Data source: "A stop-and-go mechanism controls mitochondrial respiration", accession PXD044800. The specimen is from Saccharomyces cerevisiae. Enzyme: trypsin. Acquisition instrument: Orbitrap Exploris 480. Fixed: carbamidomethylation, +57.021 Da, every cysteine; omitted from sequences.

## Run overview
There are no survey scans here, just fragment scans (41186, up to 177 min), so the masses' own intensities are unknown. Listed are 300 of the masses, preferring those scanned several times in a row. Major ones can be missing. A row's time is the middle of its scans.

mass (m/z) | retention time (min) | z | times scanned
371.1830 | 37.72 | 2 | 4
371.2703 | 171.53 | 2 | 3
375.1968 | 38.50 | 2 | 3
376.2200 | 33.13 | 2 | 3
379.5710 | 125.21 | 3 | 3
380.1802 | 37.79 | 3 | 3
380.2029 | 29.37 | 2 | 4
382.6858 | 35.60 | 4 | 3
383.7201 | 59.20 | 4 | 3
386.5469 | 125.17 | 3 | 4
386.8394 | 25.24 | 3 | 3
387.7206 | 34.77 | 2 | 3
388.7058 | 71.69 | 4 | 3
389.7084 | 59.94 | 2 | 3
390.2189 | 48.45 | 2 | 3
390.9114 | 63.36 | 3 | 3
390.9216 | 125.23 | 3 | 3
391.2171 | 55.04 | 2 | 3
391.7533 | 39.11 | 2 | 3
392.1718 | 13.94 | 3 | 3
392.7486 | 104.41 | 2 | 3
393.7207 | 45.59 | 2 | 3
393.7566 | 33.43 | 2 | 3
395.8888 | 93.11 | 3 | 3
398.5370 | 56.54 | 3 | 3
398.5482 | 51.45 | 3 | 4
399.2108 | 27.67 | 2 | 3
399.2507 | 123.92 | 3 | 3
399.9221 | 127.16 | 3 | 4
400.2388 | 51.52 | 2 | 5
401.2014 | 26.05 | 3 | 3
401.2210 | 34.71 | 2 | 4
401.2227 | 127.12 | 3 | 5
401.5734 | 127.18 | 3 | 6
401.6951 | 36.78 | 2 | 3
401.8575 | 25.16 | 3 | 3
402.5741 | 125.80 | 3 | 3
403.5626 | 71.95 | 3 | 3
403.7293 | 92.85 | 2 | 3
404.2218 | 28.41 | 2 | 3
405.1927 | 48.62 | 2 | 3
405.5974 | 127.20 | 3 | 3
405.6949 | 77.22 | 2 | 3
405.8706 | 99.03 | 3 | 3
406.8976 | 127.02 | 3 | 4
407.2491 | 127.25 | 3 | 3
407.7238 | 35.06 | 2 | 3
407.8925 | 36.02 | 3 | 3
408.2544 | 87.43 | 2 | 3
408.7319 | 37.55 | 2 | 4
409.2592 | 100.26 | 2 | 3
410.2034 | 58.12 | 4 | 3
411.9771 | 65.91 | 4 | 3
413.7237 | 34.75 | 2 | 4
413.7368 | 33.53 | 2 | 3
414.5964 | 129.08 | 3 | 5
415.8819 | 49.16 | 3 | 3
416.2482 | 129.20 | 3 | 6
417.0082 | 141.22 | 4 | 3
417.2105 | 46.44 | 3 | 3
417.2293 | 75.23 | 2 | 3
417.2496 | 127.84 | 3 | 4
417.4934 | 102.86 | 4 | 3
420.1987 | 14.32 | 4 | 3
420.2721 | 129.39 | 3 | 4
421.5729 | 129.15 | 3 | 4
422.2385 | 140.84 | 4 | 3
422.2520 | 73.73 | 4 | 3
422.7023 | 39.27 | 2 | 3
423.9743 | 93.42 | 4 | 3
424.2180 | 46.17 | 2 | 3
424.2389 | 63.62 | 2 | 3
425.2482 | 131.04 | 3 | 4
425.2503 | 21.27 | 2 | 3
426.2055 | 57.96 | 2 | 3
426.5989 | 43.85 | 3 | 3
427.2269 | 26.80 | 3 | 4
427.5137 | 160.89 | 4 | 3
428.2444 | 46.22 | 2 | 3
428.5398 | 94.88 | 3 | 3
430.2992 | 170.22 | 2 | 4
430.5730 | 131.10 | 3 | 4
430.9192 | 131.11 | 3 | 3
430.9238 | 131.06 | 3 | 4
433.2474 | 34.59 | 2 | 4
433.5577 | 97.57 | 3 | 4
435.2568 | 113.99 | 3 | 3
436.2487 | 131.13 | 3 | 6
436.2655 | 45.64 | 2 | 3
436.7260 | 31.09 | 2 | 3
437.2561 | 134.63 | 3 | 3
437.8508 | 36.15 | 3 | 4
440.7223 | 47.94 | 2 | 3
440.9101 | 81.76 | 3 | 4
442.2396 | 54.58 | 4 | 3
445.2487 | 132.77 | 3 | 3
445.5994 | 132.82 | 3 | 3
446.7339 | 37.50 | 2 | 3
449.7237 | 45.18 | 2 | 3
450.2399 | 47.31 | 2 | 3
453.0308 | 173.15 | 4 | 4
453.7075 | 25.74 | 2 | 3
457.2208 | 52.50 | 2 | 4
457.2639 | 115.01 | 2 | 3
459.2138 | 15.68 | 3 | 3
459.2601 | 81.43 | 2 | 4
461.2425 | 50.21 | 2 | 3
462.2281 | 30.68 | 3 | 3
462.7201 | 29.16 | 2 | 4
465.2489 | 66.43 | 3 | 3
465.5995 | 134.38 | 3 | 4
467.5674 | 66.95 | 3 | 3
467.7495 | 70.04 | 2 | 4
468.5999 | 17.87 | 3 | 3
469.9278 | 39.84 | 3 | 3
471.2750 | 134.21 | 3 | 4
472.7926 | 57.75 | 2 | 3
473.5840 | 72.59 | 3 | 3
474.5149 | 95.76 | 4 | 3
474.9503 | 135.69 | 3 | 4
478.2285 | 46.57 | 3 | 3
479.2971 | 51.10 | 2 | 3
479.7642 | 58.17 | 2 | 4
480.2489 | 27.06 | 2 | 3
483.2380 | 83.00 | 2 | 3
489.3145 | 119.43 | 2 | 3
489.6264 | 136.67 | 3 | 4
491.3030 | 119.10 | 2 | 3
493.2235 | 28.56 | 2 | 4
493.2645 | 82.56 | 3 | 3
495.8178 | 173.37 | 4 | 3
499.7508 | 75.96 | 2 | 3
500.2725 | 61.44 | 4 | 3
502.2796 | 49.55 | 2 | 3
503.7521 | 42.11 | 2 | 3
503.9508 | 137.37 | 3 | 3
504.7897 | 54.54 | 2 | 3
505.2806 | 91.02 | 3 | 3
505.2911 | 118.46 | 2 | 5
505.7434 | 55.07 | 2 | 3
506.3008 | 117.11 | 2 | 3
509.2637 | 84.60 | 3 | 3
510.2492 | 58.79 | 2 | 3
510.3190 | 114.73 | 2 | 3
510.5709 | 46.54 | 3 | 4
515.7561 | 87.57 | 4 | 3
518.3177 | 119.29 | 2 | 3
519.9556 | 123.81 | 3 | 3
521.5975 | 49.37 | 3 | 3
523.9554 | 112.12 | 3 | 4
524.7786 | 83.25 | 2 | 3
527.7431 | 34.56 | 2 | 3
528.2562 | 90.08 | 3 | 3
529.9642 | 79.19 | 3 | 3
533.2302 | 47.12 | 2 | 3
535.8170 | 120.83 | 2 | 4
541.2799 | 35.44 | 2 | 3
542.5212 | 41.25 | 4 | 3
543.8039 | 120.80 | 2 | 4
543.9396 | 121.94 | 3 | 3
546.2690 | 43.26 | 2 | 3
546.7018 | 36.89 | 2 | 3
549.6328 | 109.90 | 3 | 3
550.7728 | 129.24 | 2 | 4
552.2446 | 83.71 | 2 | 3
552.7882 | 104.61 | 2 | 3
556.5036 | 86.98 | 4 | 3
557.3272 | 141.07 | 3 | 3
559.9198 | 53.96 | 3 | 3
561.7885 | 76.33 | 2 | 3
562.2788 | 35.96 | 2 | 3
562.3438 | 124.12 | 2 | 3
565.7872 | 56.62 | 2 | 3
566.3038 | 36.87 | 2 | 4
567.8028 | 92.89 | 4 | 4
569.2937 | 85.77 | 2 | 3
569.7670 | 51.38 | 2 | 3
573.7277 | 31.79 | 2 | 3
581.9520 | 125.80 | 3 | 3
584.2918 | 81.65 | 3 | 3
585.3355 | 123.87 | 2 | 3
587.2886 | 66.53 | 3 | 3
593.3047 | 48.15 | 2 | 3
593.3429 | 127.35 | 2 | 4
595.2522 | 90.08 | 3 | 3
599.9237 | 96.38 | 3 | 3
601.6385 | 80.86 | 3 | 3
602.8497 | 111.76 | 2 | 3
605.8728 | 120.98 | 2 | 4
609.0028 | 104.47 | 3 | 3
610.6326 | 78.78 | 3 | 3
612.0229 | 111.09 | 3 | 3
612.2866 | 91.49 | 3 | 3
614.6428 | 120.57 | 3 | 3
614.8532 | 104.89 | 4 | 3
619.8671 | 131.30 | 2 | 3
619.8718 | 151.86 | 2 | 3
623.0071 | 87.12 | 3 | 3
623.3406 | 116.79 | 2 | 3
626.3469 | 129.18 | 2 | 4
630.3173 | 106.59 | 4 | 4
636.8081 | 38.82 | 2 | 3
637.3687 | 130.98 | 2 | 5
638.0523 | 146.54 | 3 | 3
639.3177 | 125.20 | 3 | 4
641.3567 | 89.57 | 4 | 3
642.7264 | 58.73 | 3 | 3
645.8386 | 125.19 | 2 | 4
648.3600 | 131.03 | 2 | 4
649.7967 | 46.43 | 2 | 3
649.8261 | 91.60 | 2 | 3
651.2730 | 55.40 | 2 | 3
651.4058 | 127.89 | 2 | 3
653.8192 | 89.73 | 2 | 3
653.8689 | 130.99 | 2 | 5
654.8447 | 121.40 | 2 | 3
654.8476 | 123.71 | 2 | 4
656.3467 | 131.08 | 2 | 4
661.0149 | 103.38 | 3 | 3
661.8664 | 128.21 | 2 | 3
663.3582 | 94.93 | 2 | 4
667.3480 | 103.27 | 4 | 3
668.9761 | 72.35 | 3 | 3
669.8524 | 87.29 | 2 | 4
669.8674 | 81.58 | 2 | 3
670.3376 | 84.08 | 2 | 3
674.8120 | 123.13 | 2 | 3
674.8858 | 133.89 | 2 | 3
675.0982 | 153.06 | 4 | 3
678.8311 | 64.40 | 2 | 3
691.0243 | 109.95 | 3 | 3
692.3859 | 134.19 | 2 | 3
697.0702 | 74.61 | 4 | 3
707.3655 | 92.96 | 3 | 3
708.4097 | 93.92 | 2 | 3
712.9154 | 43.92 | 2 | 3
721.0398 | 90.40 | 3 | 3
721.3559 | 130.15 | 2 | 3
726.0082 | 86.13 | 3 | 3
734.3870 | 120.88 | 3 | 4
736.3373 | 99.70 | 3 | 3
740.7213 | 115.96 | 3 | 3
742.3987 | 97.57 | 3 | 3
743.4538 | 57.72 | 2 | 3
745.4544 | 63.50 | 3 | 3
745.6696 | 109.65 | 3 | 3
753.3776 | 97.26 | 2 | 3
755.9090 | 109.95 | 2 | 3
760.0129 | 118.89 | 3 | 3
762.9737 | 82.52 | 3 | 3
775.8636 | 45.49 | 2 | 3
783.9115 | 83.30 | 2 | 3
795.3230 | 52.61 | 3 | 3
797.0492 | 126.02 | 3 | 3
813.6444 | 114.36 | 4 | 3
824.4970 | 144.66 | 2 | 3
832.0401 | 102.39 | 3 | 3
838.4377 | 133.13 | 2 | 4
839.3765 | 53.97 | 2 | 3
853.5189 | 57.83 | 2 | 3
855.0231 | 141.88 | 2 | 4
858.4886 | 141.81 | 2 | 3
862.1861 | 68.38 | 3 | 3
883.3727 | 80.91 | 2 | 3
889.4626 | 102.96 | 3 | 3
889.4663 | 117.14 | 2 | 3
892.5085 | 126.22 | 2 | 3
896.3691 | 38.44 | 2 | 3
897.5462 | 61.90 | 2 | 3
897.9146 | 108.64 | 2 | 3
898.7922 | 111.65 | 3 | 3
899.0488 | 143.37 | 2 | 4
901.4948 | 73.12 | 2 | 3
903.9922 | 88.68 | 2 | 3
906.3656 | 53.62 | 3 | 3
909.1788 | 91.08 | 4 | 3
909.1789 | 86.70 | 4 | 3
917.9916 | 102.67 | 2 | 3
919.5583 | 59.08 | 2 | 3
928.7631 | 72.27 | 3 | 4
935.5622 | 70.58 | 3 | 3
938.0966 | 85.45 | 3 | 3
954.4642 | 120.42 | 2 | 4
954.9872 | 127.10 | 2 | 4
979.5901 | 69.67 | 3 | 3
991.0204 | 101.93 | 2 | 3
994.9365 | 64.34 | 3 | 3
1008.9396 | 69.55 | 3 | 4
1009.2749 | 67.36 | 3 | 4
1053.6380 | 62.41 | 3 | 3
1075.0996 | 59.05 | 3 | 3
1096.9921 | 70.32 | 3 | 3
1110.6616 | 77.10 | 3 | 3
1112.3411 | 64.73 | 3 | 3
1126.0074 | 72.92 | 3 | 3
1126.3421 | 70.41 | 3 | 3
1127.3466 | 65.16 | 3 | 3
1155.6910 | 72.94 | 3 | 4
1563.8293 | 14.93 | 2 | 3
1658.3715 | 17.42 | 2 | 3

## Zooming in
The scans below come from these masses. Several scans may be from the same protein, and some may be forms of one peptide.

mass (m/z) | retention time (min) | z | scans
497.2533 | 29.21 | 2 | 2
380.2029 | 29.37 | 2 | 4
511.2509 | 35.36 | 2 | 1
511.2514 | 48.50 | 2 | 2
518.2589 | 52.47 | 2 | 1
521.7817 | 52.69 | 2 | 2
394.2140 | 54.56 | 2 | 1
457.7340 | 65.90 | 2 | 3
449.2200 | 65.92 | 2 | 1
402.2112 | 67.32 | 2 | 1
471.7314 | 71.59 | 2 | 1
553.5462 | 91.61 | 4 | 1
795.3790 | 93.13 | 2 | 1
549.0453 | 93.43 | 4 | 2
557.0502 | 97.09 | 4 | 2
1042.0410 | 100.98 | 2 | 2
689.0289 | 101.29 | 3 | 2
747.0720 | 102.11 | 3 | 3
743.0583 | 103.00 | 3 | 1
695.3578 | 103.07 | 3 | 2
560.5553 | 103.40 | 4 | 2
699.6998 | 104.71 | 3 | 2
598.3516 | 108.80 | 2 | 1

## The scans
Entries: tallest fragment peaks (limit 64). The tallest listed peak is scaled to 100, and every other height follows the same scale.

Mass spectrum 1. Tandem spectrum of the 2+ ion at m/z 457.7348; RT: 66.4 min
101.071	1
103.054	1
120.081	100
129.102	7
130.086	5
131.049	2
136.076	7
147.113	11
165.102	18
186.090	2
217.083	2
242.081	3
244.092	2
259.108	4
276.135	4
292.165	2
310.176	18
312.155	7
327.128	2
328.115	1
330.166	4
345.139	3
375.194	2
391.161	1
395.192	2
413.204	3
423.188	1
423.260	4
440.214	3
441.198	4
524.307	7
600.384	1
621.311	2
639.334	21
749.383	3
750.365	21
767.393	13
Sequence: FQDTLYK
How sure: confident, 99%
Fragment assignments:
ion	m/z
Q immonium	101.071
F immonium	120.081
y1-H2O	129.102
y1-NH3	130.086
Y immonium	136.076
y1	147.113
int DT	217.083
int QD	244.092
b2-NH3	259.108
b2	276.135
y2-H2O	292.165
y2	310.176
int DTL-H2O	312.155
int QDT-H2O	327.128
int DTL	330.166
int QDT	345.139
y6-H2O++	375.194
b3	391.161
y3	423.260
y4	524.307
y5	639.334
y6-H2O	749.383
y6-NH3	750.365
y6	767.393

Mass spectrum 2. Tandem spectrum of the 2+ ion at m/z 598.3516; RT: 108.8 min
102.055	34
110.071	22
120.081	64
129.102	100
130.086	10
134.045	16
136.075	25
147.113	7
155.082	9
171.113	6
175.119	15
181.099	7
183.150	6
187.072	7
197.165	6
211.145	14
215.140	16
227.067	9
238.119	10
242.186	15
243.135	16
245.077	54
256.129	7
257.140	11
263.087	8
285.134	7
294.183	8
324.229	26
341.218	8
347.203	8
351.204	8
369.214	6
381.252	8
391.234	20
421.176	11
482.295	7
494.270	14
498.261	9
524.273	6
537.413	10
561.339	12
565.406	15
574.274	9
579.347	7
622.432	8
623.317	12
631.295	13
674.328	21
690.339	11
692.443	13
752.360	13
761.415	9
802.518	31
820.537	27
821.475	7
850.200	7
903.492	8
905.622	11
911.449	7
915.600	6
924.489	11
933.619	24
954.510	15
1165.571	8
Sequence: KIPLLGPTLED
How sure: confident, 99%
Fragment assignments:
ion	m/z
E immonium	102.055
y1	134.045
int GPT-H2O	238.119
b2	242.186
y2-H2O	245.077
int GPT	256.129
y2	263.087
int IPL	324.229
int LGPT	369.214
int PLLG	381.252
a5	537.413
b5	565.406
y5	574.274
b6	622.432
y6	631.295
b8-H2O	802.518
b8	820.537
a9	905.622
b9-H2O	915.600
b9	933.619
y9	954.510

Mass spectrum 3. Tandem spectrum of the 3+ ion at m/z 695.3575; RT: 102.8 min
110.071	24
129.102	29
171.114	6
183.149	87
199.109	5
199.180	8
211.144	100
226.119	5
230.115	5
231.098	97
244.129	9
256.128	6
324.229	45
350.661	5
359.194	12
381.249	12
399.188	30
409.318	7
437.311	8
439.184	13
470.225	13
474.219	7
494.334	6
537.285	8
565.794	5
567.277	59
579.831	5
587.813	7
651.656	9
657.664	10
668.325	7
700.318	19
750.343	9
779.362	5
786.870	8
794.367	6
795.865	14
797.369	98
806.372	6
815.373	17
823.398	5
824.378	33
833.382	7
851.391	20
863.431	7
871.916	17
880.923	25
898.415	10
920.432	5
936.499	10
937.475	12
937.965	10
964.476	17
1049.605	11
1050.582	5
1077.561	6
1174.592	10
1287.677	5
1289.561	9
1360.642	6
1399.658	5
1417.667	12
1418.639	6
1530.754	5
Sequence: IPLLGPTLEDHTPPEDKPN[Deamidated]
How sure: fairly confident, 95%
Fragment assignments:
ion	m/z
H immonium	110.071
int LG	171.114
a2	183.149
int PT	199.109
b2	211.144
y2	231.098
int DK	244.129
int GPT	256.128
b3	324.229
y6++	350.661
y3	359.194
int PLLG	381.249
y7++	399.188
a4	409.318
b4	437.311
int PPED	439.184
int PEDK	470.225
y4	474.219
b5	494.334
int PPEDK	567.277
y18+++	657.664
y6	700.318
y7-H2O	779.362
y14-H2O++	786.870
y14++	795.865
y7	797.369
y15-H2O++	815.373
y15++	824.378
b16++	863.431
y16-H2O++	871.916
y16++	880.923
y8	898.415
y17++	937.475

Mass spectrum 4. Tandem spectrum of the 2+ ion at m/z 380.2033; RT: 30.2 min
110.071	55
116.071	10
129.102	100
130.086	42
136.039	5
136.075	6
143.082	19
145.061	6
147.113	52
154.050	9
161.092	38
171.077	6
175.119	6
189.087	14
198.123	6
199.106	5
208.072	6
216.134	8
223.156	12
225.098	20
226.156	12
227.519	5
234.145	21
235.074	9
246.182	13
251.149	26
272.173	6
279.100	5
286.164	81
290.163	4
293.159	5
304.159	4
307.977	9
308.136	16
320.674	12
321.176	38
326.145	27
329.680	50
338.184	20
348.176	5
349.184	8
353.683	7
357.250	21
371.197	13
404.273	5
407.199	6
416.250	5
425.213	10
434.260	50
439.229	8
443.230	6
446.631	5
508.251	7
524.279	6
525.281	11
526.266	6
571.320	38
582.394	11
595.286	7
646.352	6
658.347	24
Sequence: TSHLSSK
How sure: confident, 99%
Fragment assignments:
ion	m/z
H immonium	110.071
y1-H2O	129.102
y1-NH3	130.086
y1	147.113
a2	161.092
b2-H2O	171.077
b2	189.087
y2-H2O	216.134
int HL-CO	223.156
int SH	225.098
y2	234.145
int HL	251.149
y5++	286.164
b3-H2O	308.136
y6-H2O++	320.674
y3	321.176
b3	326.145
y6++	329.680
int SHL	338.184
parent-H2O++	371.197
y4-H2O	416.250
int SHLS	425.213
y4	434.260
b4	439.229
b5-H2O	508.251
b5	526.266
y5	571.320
b6-H2O	595.286
y6	658.347

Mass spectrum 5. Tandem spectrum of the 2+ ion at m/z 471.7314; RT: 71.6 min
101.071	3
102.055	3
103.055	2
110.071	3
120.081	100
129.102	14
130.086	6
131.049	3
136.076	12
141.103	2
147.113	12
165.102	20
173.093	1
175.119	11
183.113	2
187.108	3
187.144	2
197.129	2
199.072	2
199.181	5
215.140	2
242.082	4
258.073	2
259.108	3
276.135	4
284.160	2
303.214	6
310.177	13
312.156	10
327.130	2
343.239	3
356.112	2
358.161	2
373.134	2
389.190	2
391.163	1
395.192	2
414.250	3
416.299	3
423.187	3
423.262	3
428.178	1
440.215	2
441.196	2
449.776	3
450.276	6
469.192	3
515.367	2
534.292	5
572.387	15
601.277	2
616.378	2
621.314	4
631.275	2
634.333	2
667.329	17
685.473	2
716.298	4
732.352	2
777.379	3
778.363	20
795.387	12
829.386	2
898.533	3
Against scan 1, the neutral mass is about 27.99 Da heavier. Recurring here: scan 1's b2, b3, y1, y2 and y3. Shifted by that mass: that scan's y5 to 667.329, y6 to 795.387.
Sequence: FQDT[Formyl]LYK
How sure: fairly confident, 90%
Fragment assignments:
ion	m/z
Q immonium	101.071
F immonium	120.081
y1-H2O	129.102
y1-NH3	130.086
Y immonium	136.076
y1	147.113
b2-NH3	259.108
b2	276.135
y2	310.177
int DT[Formyl]L	358.161
int QDT[Formyl]	373.134
y6-H2O++	389.190
b3	391.163
y3	423.262
y4-H2O	534.292
y5	667.329
y6-H2O	777.379
y6-NH3	778.363
y6	795.387

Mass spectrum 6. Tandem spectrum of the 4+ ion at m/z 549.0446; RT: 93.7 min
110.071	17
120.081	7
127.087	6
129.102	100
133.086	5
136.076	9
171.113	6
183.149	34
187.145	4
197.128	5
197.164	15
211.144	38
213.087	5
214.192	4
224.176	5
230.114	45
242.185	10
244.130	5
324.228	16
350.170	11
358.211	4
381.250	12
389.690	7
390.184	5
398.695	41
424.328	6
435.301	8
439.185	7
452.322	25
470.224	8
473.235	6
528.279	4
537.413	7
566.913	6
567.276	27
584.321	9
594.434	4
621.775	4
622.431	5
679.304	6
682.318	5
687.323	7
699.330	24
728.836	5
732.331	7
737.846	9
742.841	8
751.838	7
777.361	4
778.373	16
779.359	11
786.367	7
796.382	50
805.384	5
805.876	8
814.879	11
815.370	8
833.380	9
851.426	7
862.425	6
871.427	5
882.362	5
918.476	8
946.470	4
Sequence: KIPLLGPTLED[Dehydrated]HTPPEDKPN
How sure: tentative, 40%
Other possibilities: KIPLLGPTLEDHT[Dehydrated]PPEDKPN - doubtful, 25%; KIPLLGPTLE[Dehydrated]DHTPPEDKPN - doubtful, 20%; KIPLLGPT[Dehydrated]LEDHTPPEDKPN - doubtful, 5%
The site of the modification is ambiguous.
Fragment assignments (first sequence):
ion	m/z
H immonium	110.071
int LG	171.113
int IP-CO	183.149
int IP	211.144
y2-NH3	213.087
a2	214.192
b2-H2O	224.176
y2	230.114
b2	242.185
int DK	244.130
int IPL	324.228
y6++	350.170
y3	358.211
int PLLG	381.250
y7-H2O++	389.690
y7-NH3++	390.184
y7++	398.695
a4	424.328
b4-NH3	435.301
int PPED	439.185
b4	452.322
int PEDK	470.224
y4	473.235
int PPEDK	567.276
a6	594.434
y11-H2O++	621.775
b6	622.431
y12++	687.323
y6	699.330
y13-H2O++	728.836
y13++	737.846
y14-H2O++	777.361
y7-H2O	778.373
y7-NH3	779.359
y14++	786.367
y7	796.382
y15-H2O++	805.876
y15++	814.879
y16-H2O++	862.425
y16++	871.427
b17++	918.476

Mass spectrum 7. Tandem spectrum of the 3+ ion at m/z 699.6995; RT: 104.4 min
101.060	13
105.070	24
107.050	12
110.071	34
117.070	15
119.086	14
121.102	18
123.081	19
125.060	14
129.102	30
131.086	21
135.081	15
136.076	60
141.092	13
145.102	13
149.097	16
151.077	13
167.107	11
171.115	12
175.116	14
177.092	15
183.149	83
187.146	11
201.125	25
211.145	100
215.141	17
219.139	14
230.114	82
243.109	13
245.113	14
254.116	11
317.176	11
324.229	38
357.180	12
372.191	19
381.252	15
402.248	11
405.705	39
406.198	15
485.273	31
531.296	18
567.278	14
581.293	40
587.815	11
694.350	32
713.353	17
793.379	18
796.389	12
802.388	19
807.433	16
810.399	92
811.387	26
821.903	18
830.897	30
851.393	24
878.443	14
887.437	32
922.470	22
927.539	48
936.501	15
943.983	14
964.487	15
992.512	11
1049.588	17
Sequence: unknown

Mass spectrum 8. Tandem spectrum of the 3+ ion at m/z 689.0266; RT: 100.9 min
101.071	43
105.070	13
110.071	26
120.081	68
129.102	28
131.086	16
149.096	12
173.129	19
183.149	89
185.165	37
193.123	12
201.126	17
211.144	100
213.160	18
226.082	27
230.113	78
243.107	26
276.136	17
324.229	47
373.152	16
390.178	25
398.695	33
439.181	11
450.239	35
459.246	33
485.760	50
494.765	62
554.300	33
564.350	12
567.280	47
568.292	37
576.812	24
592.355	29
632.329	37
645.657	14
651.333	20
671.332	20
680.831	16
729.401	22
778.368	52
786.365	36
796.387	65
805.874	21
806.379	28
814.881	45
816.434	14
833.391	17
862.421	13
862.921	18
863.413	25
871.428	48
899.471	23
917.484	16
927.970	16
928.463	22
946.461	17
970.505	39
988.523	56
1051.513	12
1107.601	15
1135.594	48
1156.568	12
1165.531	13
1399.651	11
Sequence: IPLLGPTLED[Dehydrated]HTPPEDKPN
How sure: doubtful, 15%
Other possibilities: IPLLGPT[Dehydrated]LEDHTPPEDKPN - doubtful, 10%; IPLLGPTLEDHT[Dehydrated]PPEDKPN - doubtful, 10%; IPLLGPTLE[Dehydrated]DHTPPEDKPN - doubtful, 5%; anything else - tentative, 60%
The site of the modification is ambiguous.
Fragment assignments (first sequence):
ion	m/z
H immonium	110.071
a2	183.149
b2	211.144
y2	230.113
b3	324.229
y7-NH3++	390.178
y7++	398.695
int PPED	439.181
int PPEDK	567.280
y18+++	651.333
y7-H2O	778.368
y14++	786.365
y7	796.387
y15-H2O++	805.874
y15-NH3++	806.379
y15++	814.881
y16-H2O++	862.421
y16-NH3++	862.921
y16++	871.428
y17++	927.970
y17++ M+1	928.463

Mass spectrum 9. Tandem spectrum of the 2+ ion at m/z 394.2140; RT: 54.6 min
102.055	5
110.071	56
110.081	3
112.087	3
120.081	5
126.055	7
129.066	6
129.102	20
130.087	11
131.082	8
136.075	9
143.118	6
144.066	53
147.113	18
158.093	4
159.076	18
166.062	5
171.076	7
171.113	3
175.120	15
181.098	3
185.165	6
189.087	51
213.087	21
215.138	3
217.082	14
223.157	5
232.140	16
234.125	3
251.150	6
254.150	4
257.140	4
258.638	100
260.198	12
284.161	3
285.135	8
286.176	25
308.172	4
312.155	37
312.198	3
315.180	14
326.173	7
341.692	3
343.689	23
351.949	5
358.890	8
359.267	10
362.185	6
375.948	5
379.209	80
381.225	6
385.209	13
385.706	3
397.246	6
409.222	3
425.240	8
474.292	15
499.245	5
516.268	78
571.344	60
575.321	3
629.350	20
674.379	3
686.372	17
Sequence: TGLHFGR
How sure: confident, 99%
Fragment assignments:
ion	m/z
H immonium	110.071
R-NH3 immonium	112.087
F immonium	120.081
a2	131.082
int GL-CO	143.118
y1-NH3	158.093
b2	159.076
int GL	171.113
y1	175.120
int LH-CO	223.157
y2	232.140
int LH	251.150
b3-H2O	254.150
int HF-CO	257.140
y4++	258.638
int HF	285.135
int GLH	308.172
y5++	315.180
y6++	343.689
y3-NH3	362.185
y3	379.209
a4	381.225
parent-H2O++	385.209
parent-NH3++	385.706
b4	409.222
y4-NH3	499.245
y4	516.268
y5	629.350
y6	686.372

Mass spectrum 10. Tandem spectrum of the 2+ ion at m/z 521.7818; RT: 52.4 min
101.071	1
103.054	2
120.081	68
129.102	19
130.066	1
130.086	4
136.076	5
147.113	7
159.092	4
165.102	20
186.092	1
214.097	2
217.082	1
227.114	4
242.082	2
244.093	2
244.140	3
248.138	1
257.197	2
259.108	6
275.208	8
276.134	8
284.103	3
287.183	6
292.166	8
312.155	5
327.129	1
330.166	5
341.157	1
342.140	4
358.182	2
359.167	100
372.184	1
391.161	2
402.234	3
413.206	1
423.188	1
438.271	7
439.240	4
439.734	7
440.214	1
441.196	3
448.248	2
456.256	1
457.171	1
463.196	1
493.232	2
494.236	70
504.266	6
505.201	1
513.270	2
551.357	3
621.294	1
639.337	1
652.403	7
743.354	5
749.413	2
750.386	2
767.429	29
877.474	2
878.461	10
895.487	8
Against scan 1, this peptide measures about 128.09 Da heavier. Recurring here: scan 1's b2, b3 and y1. Shifted by that mass: scan 1's y2 to 438.271 (y3 here), y3 to 551.357 (y4 here), y4 to 652.403 (y5 here), y5 to 767.429 (y6 here), y6 to 895.487 (y7 here).
Sequence: FQDTLYKK
How sure: confident, 99%
Fragment assignments:
ion	m/z
Q immonium	101.071
F immonium	120.081
y1-H2O	129.102
y1-NH3	130.086
Y immonium	136.076
y1	147.113
a2	248.138
y2-H2O	257.197
b2-NH3	259.108
y2	275.208
b2	276.134
int DTL-H2O	312.155
int DTL	330.166
b3	391.161
y3	438.271
y7-H2O++	439.240
y7-NH3++	439.734
b7-NH3++	440.214
y7++	448.248
int DTLY	493.232
parent-NH3++	513.270
y4	551.357
y5	652.403
y6-H2O	749.413
y6	767.429
y7-H2O	877.474
y7-NH3	878.461
y7	895.487

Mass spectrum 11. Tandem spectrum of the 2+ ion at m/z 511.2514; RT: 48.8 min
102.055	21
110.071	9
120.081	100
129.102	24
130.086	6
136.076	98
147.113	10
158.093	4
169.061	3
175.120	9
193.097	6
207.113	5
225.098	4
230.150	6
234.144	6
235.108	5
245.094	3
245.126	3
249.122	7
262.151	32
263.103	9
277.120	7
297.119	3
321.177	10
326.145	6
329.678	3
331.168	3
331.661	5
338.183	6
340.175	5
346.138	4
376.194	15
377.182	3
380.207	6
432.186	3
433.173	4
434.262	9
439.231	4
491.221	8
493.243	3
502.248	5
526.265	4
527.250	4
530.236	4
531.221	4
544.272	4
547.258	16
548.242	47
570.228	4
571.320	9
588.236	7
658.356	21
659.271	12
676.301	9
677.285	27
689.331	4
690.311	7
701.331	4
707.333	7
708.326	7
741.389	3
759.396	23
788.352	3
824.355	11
Compared with scan 4, the neutral mass is about 262.10 Da heavier. Recurring here: that scan's y1, y2, y3, y4, y5, y6 and y6++. Moved by the same mass: scan 4's b3 to 588.236 (b5 here), b4 to 701.331 (b6 here), b5 to 788.352 (b7 here).
Sequence: [Formyl]-AYTSHLSSK
How sure: leaning, 80%
Other possibilities: anything else - doubtful, 20%
Fragment assignments:
ion	m/z
H immonium	110.071
y1-H2O	129.102
y1-NH3	130.086
Y immonium	136.076
y1	147.113
y2	234.144
a2	235.108
b2-H2O	245.094
b2	263.103
y3	321.177
int TSH	326.145
y6++	329.678
int SHL	338.183
b3-H2O	346.138
y7++	380.207
b4-H2O	433.173
y4	434.262
int TSHL	439.231
parent-H2O++	502.248
b5-H2O	570.228
y5	571.320
b5	588.236
y6	658.356
b6	701.331
y7-H2O	741.389
y7	759.396
b7	788.352

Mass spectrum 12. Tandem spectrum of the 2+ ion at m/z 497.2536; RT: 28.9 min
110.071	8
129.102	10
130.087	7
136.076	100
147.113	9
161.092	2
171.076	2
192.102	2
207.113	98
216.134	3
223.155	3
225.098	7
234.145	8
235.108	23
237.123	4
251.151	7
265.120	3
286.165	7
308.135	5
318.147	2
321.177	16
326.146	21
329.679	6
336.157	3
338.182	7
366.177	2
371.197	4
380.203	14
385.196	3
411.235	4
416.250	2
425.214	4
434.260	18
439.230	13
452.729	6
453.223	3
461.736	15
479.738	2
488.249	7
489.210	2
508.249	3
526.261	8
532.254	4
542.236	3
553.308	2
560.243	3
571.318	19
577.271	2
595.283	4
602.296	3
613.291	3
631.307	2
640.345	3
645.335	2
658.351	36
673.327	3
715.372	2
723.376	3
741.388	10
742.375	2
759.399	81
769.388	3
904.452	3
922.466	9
Relative to scan 4, this peptide measures about 234.10 Da heavier. Recurring here: that scan's y1, y2, y3, y4, y5, y5++, y6 and y6++. Moved by the same mass: that scan's b3 to 560.243 (b5 here), b4 to 673.327 (b6 here).
Sequence: AYTSHLSSK
How sure: confident, 99%
Fragment assignments:
ion	m/z
H immonium	110.071
y1-H2O	129.102
y1-NH3	130.087
Y immonium	136.076
y1	147.113
a2	207.113
y2-H2O	216.134
int HL-CO	223.155
int SH	225.098
y2	234.145
b2	235.108
int YT-CO	237.123
int HL	251.151
int YT	265.120
y5++	286.165
int TSH-H2O	308.135
b3-H2O	318.147
y3	321.177
int TSH	326.146
y6++	329.679
b3	336.157
int SHL	338.182
y7-H2O++	371.197
y7++	380.203
y4-H2O	416.250
int SHLS	425.214
y4	434.260
int TSHL	439.230
y8-H2O++	452.729
y8-NH3++	453.223
y8++	461.736
parent-H2O++	488.249
int YTSH	489.210
a5	532.254
b5-H2O	542.236
y5-H2O	553.308
b5	560.243
y5	571.318
y6-H2O	640.345
a6	645.335
y6	658.351
b6	673.327
y7-H2O	741.388
y7-NH3	742.375
y7	759.399
y8-H2O	904.452
y8	922.466

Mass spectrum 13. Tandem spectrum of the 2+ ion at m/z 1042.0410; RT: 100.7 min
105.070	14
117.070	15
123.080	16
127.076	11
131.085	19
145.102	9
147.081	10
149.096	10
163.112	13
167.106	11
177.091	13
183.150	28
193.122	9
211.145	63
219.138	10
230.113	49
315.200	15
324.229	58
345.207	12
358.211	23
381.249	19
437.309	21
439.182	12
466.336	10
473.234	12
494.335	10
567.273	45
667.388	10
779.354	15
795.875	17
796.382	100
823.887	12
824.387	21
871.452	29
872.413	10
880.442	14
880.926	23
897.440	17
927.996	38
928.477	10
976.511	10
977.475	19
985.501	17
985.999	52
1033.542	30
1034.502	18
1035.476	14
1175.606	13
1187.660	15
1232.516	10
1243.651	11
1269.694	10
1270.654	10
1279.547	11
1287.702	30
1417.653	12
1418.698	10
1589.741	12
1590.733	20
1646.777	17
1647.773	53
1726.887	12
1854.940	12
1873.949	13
Compared with scan 3, this peptide measures about 0.98 Da lighter. The peaks in common include that scan's b2, b3, b4 and b5. Shifted by that mass: that scan's y2 to 230.113, y3 to 358.211, y4 to 473.234, y7 to 796.382, y8 to 897.440.
Sequence: IPLLGPTLEDHTPPEDKPN
How sure: confident, 99%
Fragment assignments:
ion	m/z
a2	183.150
b2	211.145
y2	230.113
b3	324.229
y3	358.211
int PLLG	381.249
b4	437.309
int PPED	439.182
y4	473.234
b5	494.335
y7-NH3	779.354
y7	796.382
y15++	823.887
y15++ M+1	824.387
y16++	880.442
y8	897.440
y18-H2O++	976.511
y18++	985.501
parent-NH3++	1033.542
y9	1034.502
b12-H2O	1269.694
b12	1287.702
y14	1589.741
y14 M+1	1590.733
y15	1646.777
y17-H2O	1854.940

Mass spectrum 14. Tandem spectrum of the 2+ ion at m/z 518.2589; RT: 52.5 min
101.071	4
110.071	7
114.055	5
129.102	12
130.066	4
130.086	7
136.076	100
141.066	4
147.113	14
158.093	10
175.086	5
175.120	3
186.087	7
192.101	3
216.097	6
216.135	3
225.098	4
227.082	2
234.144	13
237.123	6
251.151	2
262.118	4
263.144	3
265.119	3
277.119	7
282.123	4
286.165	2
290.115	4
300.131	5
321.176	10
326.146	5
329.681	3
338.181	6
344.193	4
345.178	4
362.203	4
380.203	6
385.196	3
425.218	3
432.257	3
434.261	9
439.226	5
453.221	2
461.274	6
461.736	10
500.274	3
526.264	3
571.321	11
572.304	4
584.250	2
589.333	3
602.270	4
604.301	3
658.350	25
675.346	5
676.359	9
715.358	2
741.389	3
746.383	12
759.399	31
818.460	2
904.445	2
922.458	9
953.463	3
Against scan 12, the neutral mass is about 42.01 Da heavier. The peaks in common include scan 12's y5, y5++, y6, y6++, y7, y7++, y8 and y8++. Shifted by that mass: that scan's b2 to 277.119.
Sequence: [Acetyl]-AYTSHLSSK
How sure: confident, 99%
Fragment assignments:
ion	m/z
H immonium	110.071
b1	114.055
y1-H2O	129.102
y1-NH3	130.086
Y immonium	136.076
y1	147.113
y2-H2O	216.135
int SH	225.098
y2	234.144
int YT-CO	237.123
int HL	251.151
int YT	265.119
b2	277.119
y5++	286.165
y3	321.176
int TSH	326.146
y6++	329.681
int SHL	338.181
y7++	380.203
int SHLS	425.218
y4	434.261
y8-NH3++	453.221
y8++	461.736
y5	571.321
b5-H2O	584.250
y6	658.350
y7-H2O	741.389
y7	759.399
y8-H2O	904.445
y8	922.458

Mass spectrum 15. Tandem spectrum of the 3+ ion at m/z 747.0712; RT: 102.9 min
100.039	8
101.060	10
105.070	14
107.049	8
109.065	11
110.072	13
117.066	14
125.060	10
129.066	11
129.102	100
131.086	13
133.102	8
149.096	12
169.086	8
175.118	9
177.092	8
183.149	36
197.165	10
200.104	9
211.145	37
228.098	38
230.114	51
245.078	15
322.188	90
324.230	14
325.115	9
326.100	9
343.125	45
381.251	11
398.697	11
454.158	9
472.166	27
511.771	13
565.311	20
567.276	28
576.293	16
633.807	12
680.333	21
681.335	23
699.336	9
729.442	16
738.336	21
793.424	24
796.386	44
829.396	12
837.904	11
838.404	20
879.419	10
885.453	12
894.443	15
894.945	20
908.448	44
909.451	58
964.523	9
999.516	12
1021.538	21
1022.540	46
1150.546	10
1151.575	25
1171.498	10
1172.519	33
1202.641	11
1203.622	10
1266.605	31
Sequence: not identified

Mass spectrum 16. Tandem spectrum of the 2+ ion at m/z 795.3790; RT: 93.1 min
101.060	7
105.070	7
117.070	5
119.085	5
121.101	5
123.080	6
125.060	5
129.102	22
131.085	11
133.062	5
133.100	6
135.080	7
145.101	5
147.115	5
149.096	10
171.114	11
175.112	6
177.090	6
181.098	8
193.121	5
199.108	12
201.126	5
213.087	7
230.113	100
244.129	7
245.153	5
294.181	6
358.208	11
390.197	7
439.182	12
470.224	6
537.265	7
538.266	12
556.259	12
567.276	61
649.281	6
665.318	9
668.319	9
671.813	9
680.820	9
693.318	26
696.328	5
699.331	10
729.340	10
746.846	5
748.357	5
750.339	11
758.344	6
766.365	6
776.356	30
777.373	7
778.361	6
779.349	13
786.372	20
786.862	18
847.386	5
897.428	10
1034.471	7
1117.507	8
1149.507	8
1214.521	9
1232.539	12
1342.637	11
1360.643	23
Relative to scan 13, this peptide measures about 493.32 Da lighter. Shared peaks include scan 13's y2, y3 and y8.
Sequence: PTLEDHTPPEDKPN
How sure: confident, 99%
Fragment assignments:
ion	m/z
y1	133.062
a2	171.114
b2-H2O	181.098
b2	199.108
y2-NH3	213.087
y2	230.113
int DK	244.129
b3-H2O	294.181
y3	358.208
int PPED	439.182
int PEDK	470.224
b5	556.259
int PPEDK	567.276
a6	665.318
b12-H2O++	671.813
b12++	680.820
b6	693.318
y12++	696.328
y6	699.331
b13++	729.340
y13++	746.846
b7-H2O	776.356
y7-H2O	778.361
y7-NH3	779.349
parent-H2O++	786.372
parent-NH3++	786.862
y8	897.428
y9	1034.471
b10	1117.507
y10	1149.507
b11-H2O	1214.521
b11	1232.539
b12-H2O	1342.637
b12	1360.643

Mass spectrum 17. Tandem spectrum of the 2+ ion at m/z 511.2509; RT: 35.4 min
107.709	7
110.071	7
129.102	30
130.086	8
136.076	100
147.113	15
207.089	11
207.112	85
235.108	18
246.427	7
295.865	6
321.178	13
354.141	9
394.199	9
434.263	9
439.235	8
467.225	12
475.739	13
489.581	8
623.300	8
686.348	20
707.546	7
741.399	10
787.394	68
Against scan 12, the neutral mass is about 27.99 Da heavier. Recurring here: that scan's b2, y1, y3 and y4. Shifted by that mass, divided by the ion's charge: that scan's y6 to 686.348, y7 to 787.394, y7++ to 394.199, y8++ to 475.739.
Sequence: AYTS[Formyl]HLSSK
How sure: fairly confident, 85%
Other possibilities: anything else - doubtful, 15%
Fragment assignments:
ion	m/z
H immonium	110.071
y1-H2O	129.102
y1-NH3	130.086
Y immonium	136.076
y1	147.113
a2	207.112
b2	235.108
y3	321.178
int TS[Formyl]H	354.141
y7++	394.199
y4	434.263
y8-NH3++	467.225
y8++	475.739
y6	686.348
y7	787.394

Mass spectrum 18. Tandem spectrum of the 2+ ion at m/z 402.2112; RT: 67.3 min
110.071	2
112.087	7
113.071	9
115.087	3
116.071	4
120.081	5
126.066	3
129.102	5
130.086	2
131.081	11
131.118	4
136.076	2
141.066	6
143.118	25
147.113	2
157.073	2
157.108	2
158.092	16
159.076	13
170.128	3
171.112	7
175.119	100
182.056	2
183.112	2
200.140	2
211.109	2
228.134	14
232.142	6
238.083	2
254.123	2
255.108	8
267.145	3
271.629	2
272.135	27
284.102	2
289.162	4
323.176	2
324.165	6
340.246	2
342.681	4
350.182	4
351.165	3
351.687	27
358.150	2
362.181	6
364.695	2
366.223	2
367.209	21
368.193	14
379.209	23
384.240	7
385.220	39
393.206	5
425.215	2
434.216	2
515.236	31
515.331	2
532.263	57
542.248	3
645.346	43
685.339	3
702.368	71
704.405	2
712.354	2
Against scan 9, this peptide measures about 15.99 Da heavier. Shared peaks include that scan's b2, y1, y2 and y3. Moved by the same mass, divided by the ion's charge: that scan's b4 to 425.215, y4 to 532.263, y5 to 645.346, y5++ to 323.176, y6 to 702.368.
Sequence: TGLH[Oxidation]FGR
How sure: fairly confident, 90%
Fragment assignments:
ion	m/z
H immonium	110.071
R-NH3 immonium	112.087
F immonium	120.081
a2	131.081
b2-H2O	141.066
int GL-CO	143.118
y1-H2O	157.108
y1-NH3	158.092
b2	159.076
int GL	171.112
y1	175.119
y2	232.142
int LH[Oxidation]	267.145
y5++	323.176
int GLH[Oxidation]	324.165
y6++	351.687
int H[Oxidation]FG	358.150
y3-NH3	362.181
y3	379.209
parent-H2O++	393.206
b4	425.215
y4-NH3	515.236
y4	532.263
y5	645.346
y6-NH3	685.339
y6	702.368

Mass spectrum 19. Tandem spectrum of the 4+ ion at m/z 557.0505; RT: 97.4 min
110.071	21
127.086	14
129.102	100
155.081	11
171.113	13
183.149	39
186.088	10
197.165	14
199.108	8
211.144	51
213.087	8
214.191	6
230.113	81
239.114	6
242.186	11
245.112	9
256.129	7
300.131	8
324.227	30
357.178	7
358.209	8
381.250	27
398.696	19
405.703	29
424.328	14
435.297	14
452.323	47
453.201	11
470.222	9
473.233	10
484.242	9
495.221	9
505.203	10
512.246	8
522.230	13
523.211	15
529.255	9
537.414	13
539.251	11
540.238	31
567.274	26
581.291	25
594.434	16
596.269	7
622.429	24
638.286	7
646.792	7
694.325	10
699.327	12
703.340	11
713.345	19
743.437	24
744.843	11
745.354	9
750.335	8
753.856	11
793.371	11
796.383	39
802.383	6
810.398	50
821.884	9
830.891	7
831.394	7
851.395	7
Compared with scan 13, the neutral mass is about 142.11 Da heavier. Recurring here: scan 13's y2, y3 and y4.
Sequence: KIPLLGPTLEDHTPPE[Methyl]DKPN
How sure: leaning, 70%
Other possibilities: KIPLLGPTLEDHTPPED[Methyl]KPN - doubtful, 15%; anything else - doubtful, 15%
The site of the modification is ambiguous.
Fragment assignments (first sequence):
ion	m/z
H immonium	110.071
y2-NH3	213.087
a2	214.191
y2	230.113
b2	242.186
int GPT	256.129
int IPL	324.227
y6++	357.178
y3	358.209
int PLLG	381.250
y7++	405.703
a4	424.328
b4-NH3	435.297
b4	452.323
int PPE[Methyl]D	453.201
y4	473.233
int PE[Methyl]DK	484.242
int LEDH	495.221
int PPE[Methyl]DK	581.291
a6	594.434
b6	622.429
y11++	646.792
y12-H2O++	694.325
y12++	703.340
y6	713.345
y13++	753.856
y7-NH3	793.371
y14++	802.383
y7	810.398
y15-H2O++	821.884
y15++	830.891
y15++ M+1	831.394

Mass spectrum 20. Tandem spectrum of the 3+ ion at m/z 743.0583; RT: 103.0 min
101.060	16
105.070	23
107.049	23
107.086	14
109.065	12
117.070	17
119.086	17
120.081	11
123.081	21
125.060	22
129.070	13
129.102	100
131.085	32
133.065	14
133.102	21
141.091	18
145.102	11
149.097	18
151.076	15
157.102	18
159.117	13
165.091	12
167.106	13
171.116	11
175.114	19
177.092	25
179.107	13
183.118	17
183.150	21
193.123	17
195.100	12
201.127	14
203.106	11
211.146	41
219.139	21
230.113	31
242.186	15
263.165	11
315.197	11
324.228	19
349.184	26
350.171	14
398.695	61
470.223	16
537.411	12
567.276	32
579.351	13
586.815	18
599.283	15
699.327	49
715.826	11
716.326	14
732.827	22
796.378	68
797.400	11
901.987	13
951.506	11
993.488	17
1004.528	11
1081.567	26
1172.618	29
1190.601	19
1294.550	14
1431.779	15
Sequence: KIPLLGPTLEDH[Oxidation]TPPEDKPN
How sure: doubtful, 35%
Other possibilities: anything else - leaning, 65%
Fragment assignments:
ion	m/z
y2	230.113
b2	242.186
int IPL	324.228
y6++	350.171
y7++	398.695
int PEDK	470.223
int PPEDK	567.276
int PLLGPT	579.351
y6	699.327
y7	796.378
y18++	993.488
y11	1294.550
b13	1431.779

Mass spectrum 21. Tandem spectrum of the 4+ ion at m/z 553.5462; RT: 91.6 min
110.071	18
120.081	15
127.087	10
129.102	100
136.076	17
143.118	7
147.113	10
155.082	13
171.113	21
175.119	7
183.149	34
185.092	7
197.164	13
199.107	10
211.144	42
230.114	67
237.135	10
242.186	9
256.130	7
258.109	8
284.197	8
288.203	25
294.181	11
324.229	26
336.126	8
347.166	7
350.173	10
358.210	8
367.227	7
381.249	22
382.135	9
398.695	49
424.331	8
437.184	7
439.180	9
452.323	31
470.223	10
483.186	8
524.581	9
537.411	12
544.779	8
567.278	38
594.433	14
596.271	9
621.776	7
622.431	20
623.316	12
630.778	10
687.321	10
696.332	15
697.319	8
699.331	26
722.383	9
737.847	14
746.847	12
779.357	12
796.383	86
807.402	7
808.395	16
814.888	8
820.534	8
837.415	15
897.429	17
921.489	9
Compared with scan 13, this peptide measures about 128.09 Da heavier. The peaks in common include that scan's y2, y3, y7 and y8. Moved by the same mass: scan 13's b3 to 452.323 (b4 here), b5 to 622.431 (b6 here).
Sequence: KIPLLGPTLEDHTPPEDKPN
How sure: confident, 99%
Fragment assignments:
ion	m/z
H immonium	110.071
y2	230.114
b2	242.186
int GPT	256.130
int LLG	284.197
int IPL	324.229
y6++	350.173
y3	358.210
int PLLG	381.249
int EDH	382.135
y7++	398.695
a4	424.331
int PPED	439.180
b4	452.323
int PEDK	470.223
int EDHT	483.186
int PPEDK	567.278
a6	594.433
b6	622.431
y11-H2O++	630.778
y12-H2O++	687.321
y12++	696.332
y6	699.331
y13-H2O++	737.847
y13++	746.847
y7-NH3	779.357
y7	796.383
y15-H2O++	814.888
b8	820.534
y8	897.429

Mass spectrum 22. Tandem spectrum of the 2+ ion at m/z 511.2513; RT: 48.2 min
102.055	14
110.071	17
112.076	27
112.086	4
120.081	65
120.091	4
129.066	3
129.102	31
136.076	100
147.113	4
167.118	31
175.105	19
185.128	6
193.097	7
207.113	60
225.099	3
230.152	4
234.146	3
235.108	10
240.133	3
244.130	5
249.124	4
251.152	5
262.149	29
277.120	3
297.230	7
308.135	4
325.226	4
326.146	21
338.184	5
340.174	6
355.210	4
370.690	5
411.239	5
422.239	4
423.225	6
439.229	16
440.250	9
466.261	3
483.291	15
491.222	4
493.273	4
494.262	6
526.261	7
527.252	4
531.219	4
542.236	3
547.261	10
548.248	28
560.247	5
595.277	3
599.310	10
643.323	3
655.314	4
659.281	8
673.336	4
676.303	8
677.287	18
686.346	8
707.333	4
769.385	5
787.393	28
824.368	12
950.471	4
Sequence: AYTSHLS[Formyl]SK
How sure: doubtful, 35%
Other possibilities: AYTSHLSS[Formyl]K - doubtful, 25%; AYTSHLSSK[Formyl] - doubtful, 10%; anything else - doubtful, 30%
The site of the modification is ambiguous.
Fragment assignments (first sequence):
ion	m/z
H immonium	110.071
y1-H2O	129.102
Y immonium	136.076
y1	147.113
a2	207.113
y2	234.146
b2	235.108
int TSH-H2O	308.135
int TSH	326.146
int SHL	338.184
int TSHL	439.229
b5-H2O	542.236
b5	560.247
y5	599.310
b6-H2O	655.314
b6	673.336
y6	686.346
y7-H2O	769.385
y7	787.393
y8	950.471

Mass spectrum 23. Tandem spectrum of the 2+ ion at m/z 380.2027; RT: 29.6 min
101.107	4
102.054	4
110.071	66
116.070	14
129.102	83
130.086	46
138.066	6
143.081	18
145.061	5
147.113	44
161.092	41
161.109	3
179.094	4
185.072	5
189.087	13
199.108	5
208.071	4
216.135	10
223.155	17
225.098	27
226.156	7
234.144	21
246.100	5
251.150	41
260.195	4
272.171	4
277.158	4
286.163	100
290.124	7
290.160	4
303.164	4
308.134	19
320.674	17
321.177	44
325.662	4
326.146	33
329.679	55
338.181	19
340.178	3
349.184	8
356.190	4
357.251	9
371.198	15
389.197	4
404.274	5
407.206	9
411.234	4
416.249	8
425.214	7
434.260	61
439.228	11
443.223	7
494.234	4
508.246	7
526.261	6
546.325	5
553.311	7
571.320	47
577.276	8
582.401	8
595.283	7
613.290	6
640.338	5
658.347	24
Same precursor as scan 4. Shared peaks include that scan's y1, y2, y3, y4, y5, y5++, y6 and y6++.
Sequence: TSHLSSK
How sure: confident, 99%
Fragment assignments:
ion	m/z
K immonium	101.107
H immonium	110.071
y1-H2O	129.102
y1-NH3	130.086
y1	147.113
a2	161.092
b2	189.087
y2-H2O	216.135
int HL-CO	223.155
int SH	225.098
y2	234.144
int HL	251.150
y5-H2O++	277.158
y5++	286.163
y3-H2O	303.164
b3-H2O	308.134
y6-H2O++	320.674
y3	321.177
b3	326.146
y6++	329.679
int SHL	338.181
parent-H2O++	371.198
a4	411.234
y4-H2O	416.249
int SHLS	425.214
y4	434.260
b4	439.228
b5-H2O	508.246
b5	526.261
y5-H2O	553.311
y5	571.320
b6-H2O	595.283
b6	613.290
y6-H2O	640.338
y6	658.347

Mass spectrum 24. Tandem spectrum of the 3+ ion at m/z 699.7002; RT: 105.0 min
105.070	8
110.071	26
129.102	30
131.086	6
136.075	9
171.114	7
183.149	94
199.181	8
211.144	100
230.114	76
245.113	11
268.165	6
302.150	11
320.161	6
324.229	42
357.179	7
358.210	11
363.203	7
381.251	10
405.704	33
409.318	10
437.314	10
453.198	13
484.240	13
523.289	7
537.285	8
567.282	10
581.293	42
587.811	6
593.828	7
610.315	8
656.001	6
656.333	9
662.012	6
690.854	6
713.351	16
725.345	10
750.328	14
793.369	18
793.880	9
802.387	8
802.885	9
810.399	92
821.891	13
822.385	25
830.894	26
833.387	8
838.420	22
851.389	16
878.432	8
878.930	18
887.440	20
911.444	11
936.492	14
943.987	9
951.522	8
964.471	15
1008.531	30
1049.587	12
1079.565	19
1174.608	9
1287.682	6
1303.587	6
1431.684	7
Relative to scan 13, the neutral mass is about 14.01 Da heavier. Shared peaks include that scan's b2, b3, b4, b12, y2 and y3. Moved by the same mass, divided by the ion's charge: that scan's y7 to 810.399, y8 to 911.444, y15++ to 830.894, y16++ to 887.440.
Sequence: IPLLGPTLEDHTPPE[Methyl]DKPN
How sure: tentative, 60%
Other possibilities: IPLLGPTLEDHTPPED[Methyl]KPN - doubtful, 30%
The site of the modification is ambiguous.
Fragment assignments (first sequence):
ion	m/z
H immonium	110.071
int LG	171.114
a2	183.149
b2	211.144
y2	230.114
int LGP	268.165
b3	324.229
y6++	357.179
y3	358.210
int PLLG	381.251
y7++	405.704
a4	409.318
b4	437.314
int PPE[Methyl]D	453.198
int PE[Methyl]DK	484.240
int PPE[Methyl]DK	581.293
b11++	593.828
y6	713.351
y7-NH3	793.369
y14-NH3++	793.880
y14++	802.387
y14++ M+1	802.885
y7	810.399
y15-H2O++	821.891
y15-NH3++	822.385
y15++	830.894
y16-H2O++	878.432
y16-NH3++	878.930
y16++	887.440
y8	911.444
y17++	943.987
b10	1049.587
b12	1287.682

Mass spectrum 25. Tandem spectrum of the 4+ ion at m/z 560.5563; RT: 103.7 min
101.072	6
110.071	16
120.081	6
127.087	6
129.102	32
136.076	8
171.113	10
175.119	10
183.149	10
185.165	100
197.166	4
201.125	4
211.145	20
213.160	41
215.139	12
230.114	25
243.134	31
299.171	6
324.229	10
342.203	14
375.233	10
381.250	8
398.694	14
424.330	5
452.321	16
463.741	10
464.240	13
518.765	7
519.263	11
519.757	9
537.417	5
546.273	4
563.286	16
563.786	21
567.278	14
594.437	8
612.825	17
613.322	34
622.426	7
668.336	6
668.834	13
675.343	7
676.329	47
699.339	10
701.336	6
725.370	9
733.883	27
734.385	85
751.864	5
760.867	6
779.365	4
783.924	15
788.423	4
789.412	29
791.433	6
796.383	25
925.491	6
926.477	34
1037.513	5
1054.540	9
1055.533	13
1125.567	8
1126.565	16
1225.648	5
Sequence: unknown

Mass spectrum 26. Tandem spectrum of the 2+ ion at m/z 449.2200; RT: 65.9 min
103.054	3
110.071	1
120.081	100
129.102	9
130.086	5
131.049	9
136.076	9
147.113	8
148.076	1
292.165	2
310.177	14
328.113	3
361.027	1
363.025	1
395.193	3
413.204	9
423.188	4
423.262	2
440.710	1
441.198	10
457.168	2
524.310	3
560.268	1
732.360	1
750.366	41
Against scan 1, this peptide measures about 17.03 Da lighter. Shared peaks include scan 1's y1, y2, y3 and y4. Shifted by that mass: scan 1's y6 to 750.366.
Sequence: FQ[Ammonia-loss]DTLYK
How sure: leaning, 75%
Other possibilities: anything else - doubtful, 25%
Fragment assignments:
ion	m/z
F immonium	120.081
y1-H2O	129.102
y1-NH3	130.086
Y immonium	136.076
y1	147.113
y2-H2O	292.165
y2	310.177
int Q[Ammonia-loss]DT	328.113
y3	423.262
parent-NH3++	440.710
int Q[Ammonia-loss]DTL	441.198
b4-H2O	457.168
y4	524.310
y6-H2O	732.360
y6	750.366

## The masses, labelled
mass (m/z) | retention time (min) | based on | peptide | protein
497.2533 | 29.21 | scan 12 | AYTSHLSSK | QCR10
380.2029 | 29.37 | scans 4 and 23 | TSHLSSK | QCR10
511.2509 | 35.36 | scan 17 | AYTS[Formyl]HLSSK | QCR10
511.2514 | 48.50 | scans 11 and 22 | [Formyl]-AYTSHLSSK (uncertain) | QCR10, if the peptide is right
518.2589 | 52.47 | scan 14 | [Acetyl]-AYTSHLSSK | QCR10
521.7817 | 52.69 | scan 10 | FQDTLYKK | QCR10
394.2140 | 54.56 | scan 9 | TGLHFGR | QCR10
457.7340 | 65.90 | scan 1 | FQDTLYK | QCR10
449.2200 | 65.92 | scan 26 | FQ[Ammonia-loss]DTLYK (uncertain) | QCR10, if the peptide is right
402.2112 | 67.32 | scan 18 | TGLH[Oxidation]FGR | QCR10
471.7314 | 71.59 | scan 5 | FQDT[Formyl]LYK | QCR10
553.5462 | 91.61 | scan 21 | KIPLLGPTLEDHTPPEDKPN | QCR10
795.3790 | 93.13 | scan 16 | PTLEDHTPPEDKPN | QCR10
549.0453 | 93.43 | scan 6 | KIPLLGPTLED[Dehydrated]HTPPEDKPN (site uncertain) | QCR10
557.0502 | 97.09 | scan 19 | KIPLLGPTLEDHTPPE[Methyl]DKPN (site uncertain) | QCR10
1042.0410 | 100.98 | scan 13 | IPLLGPTLEDHTPPEDKPN | QCR10
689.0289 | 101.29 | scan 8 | IPLLGPTLED[Dehydrated]HTPPEDKPN (only a guess) | QCR10, if the peptide is right
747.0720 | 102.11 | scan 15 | unlabelled | -
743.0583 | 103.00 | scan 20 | KIPLLGPTLEDH[Oxidation]TPPEDKPN (only a guess) | QCR10, if the peptide is right
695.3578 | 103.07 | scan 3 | IPLLGPTLEDHTPPEDKPN[Deamidated] | QCR10
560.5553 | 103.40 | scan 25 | unlabelled | -
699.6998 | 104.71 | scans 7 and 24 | IPLLGPTLEDHTPPE[Methyl]DKPN (site uncertain) | QCR10
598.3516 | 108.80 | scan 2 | KIPLLGPTLED | QCR10

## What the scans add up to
- Scans 1, 2, 3, 4, 5, 6, 9, 10, 12, 13, 14, 16, 17, 18, 19, 21, 23 and 24: 9 peptides of Cytochrome b-c1 complex subunit 10, mitochondrial (QCR10, P37299). These scans cover residues 2-17 and 51-77 of its 77 residues. Scans 8, 11, 20, 22 and 26 may belong here too.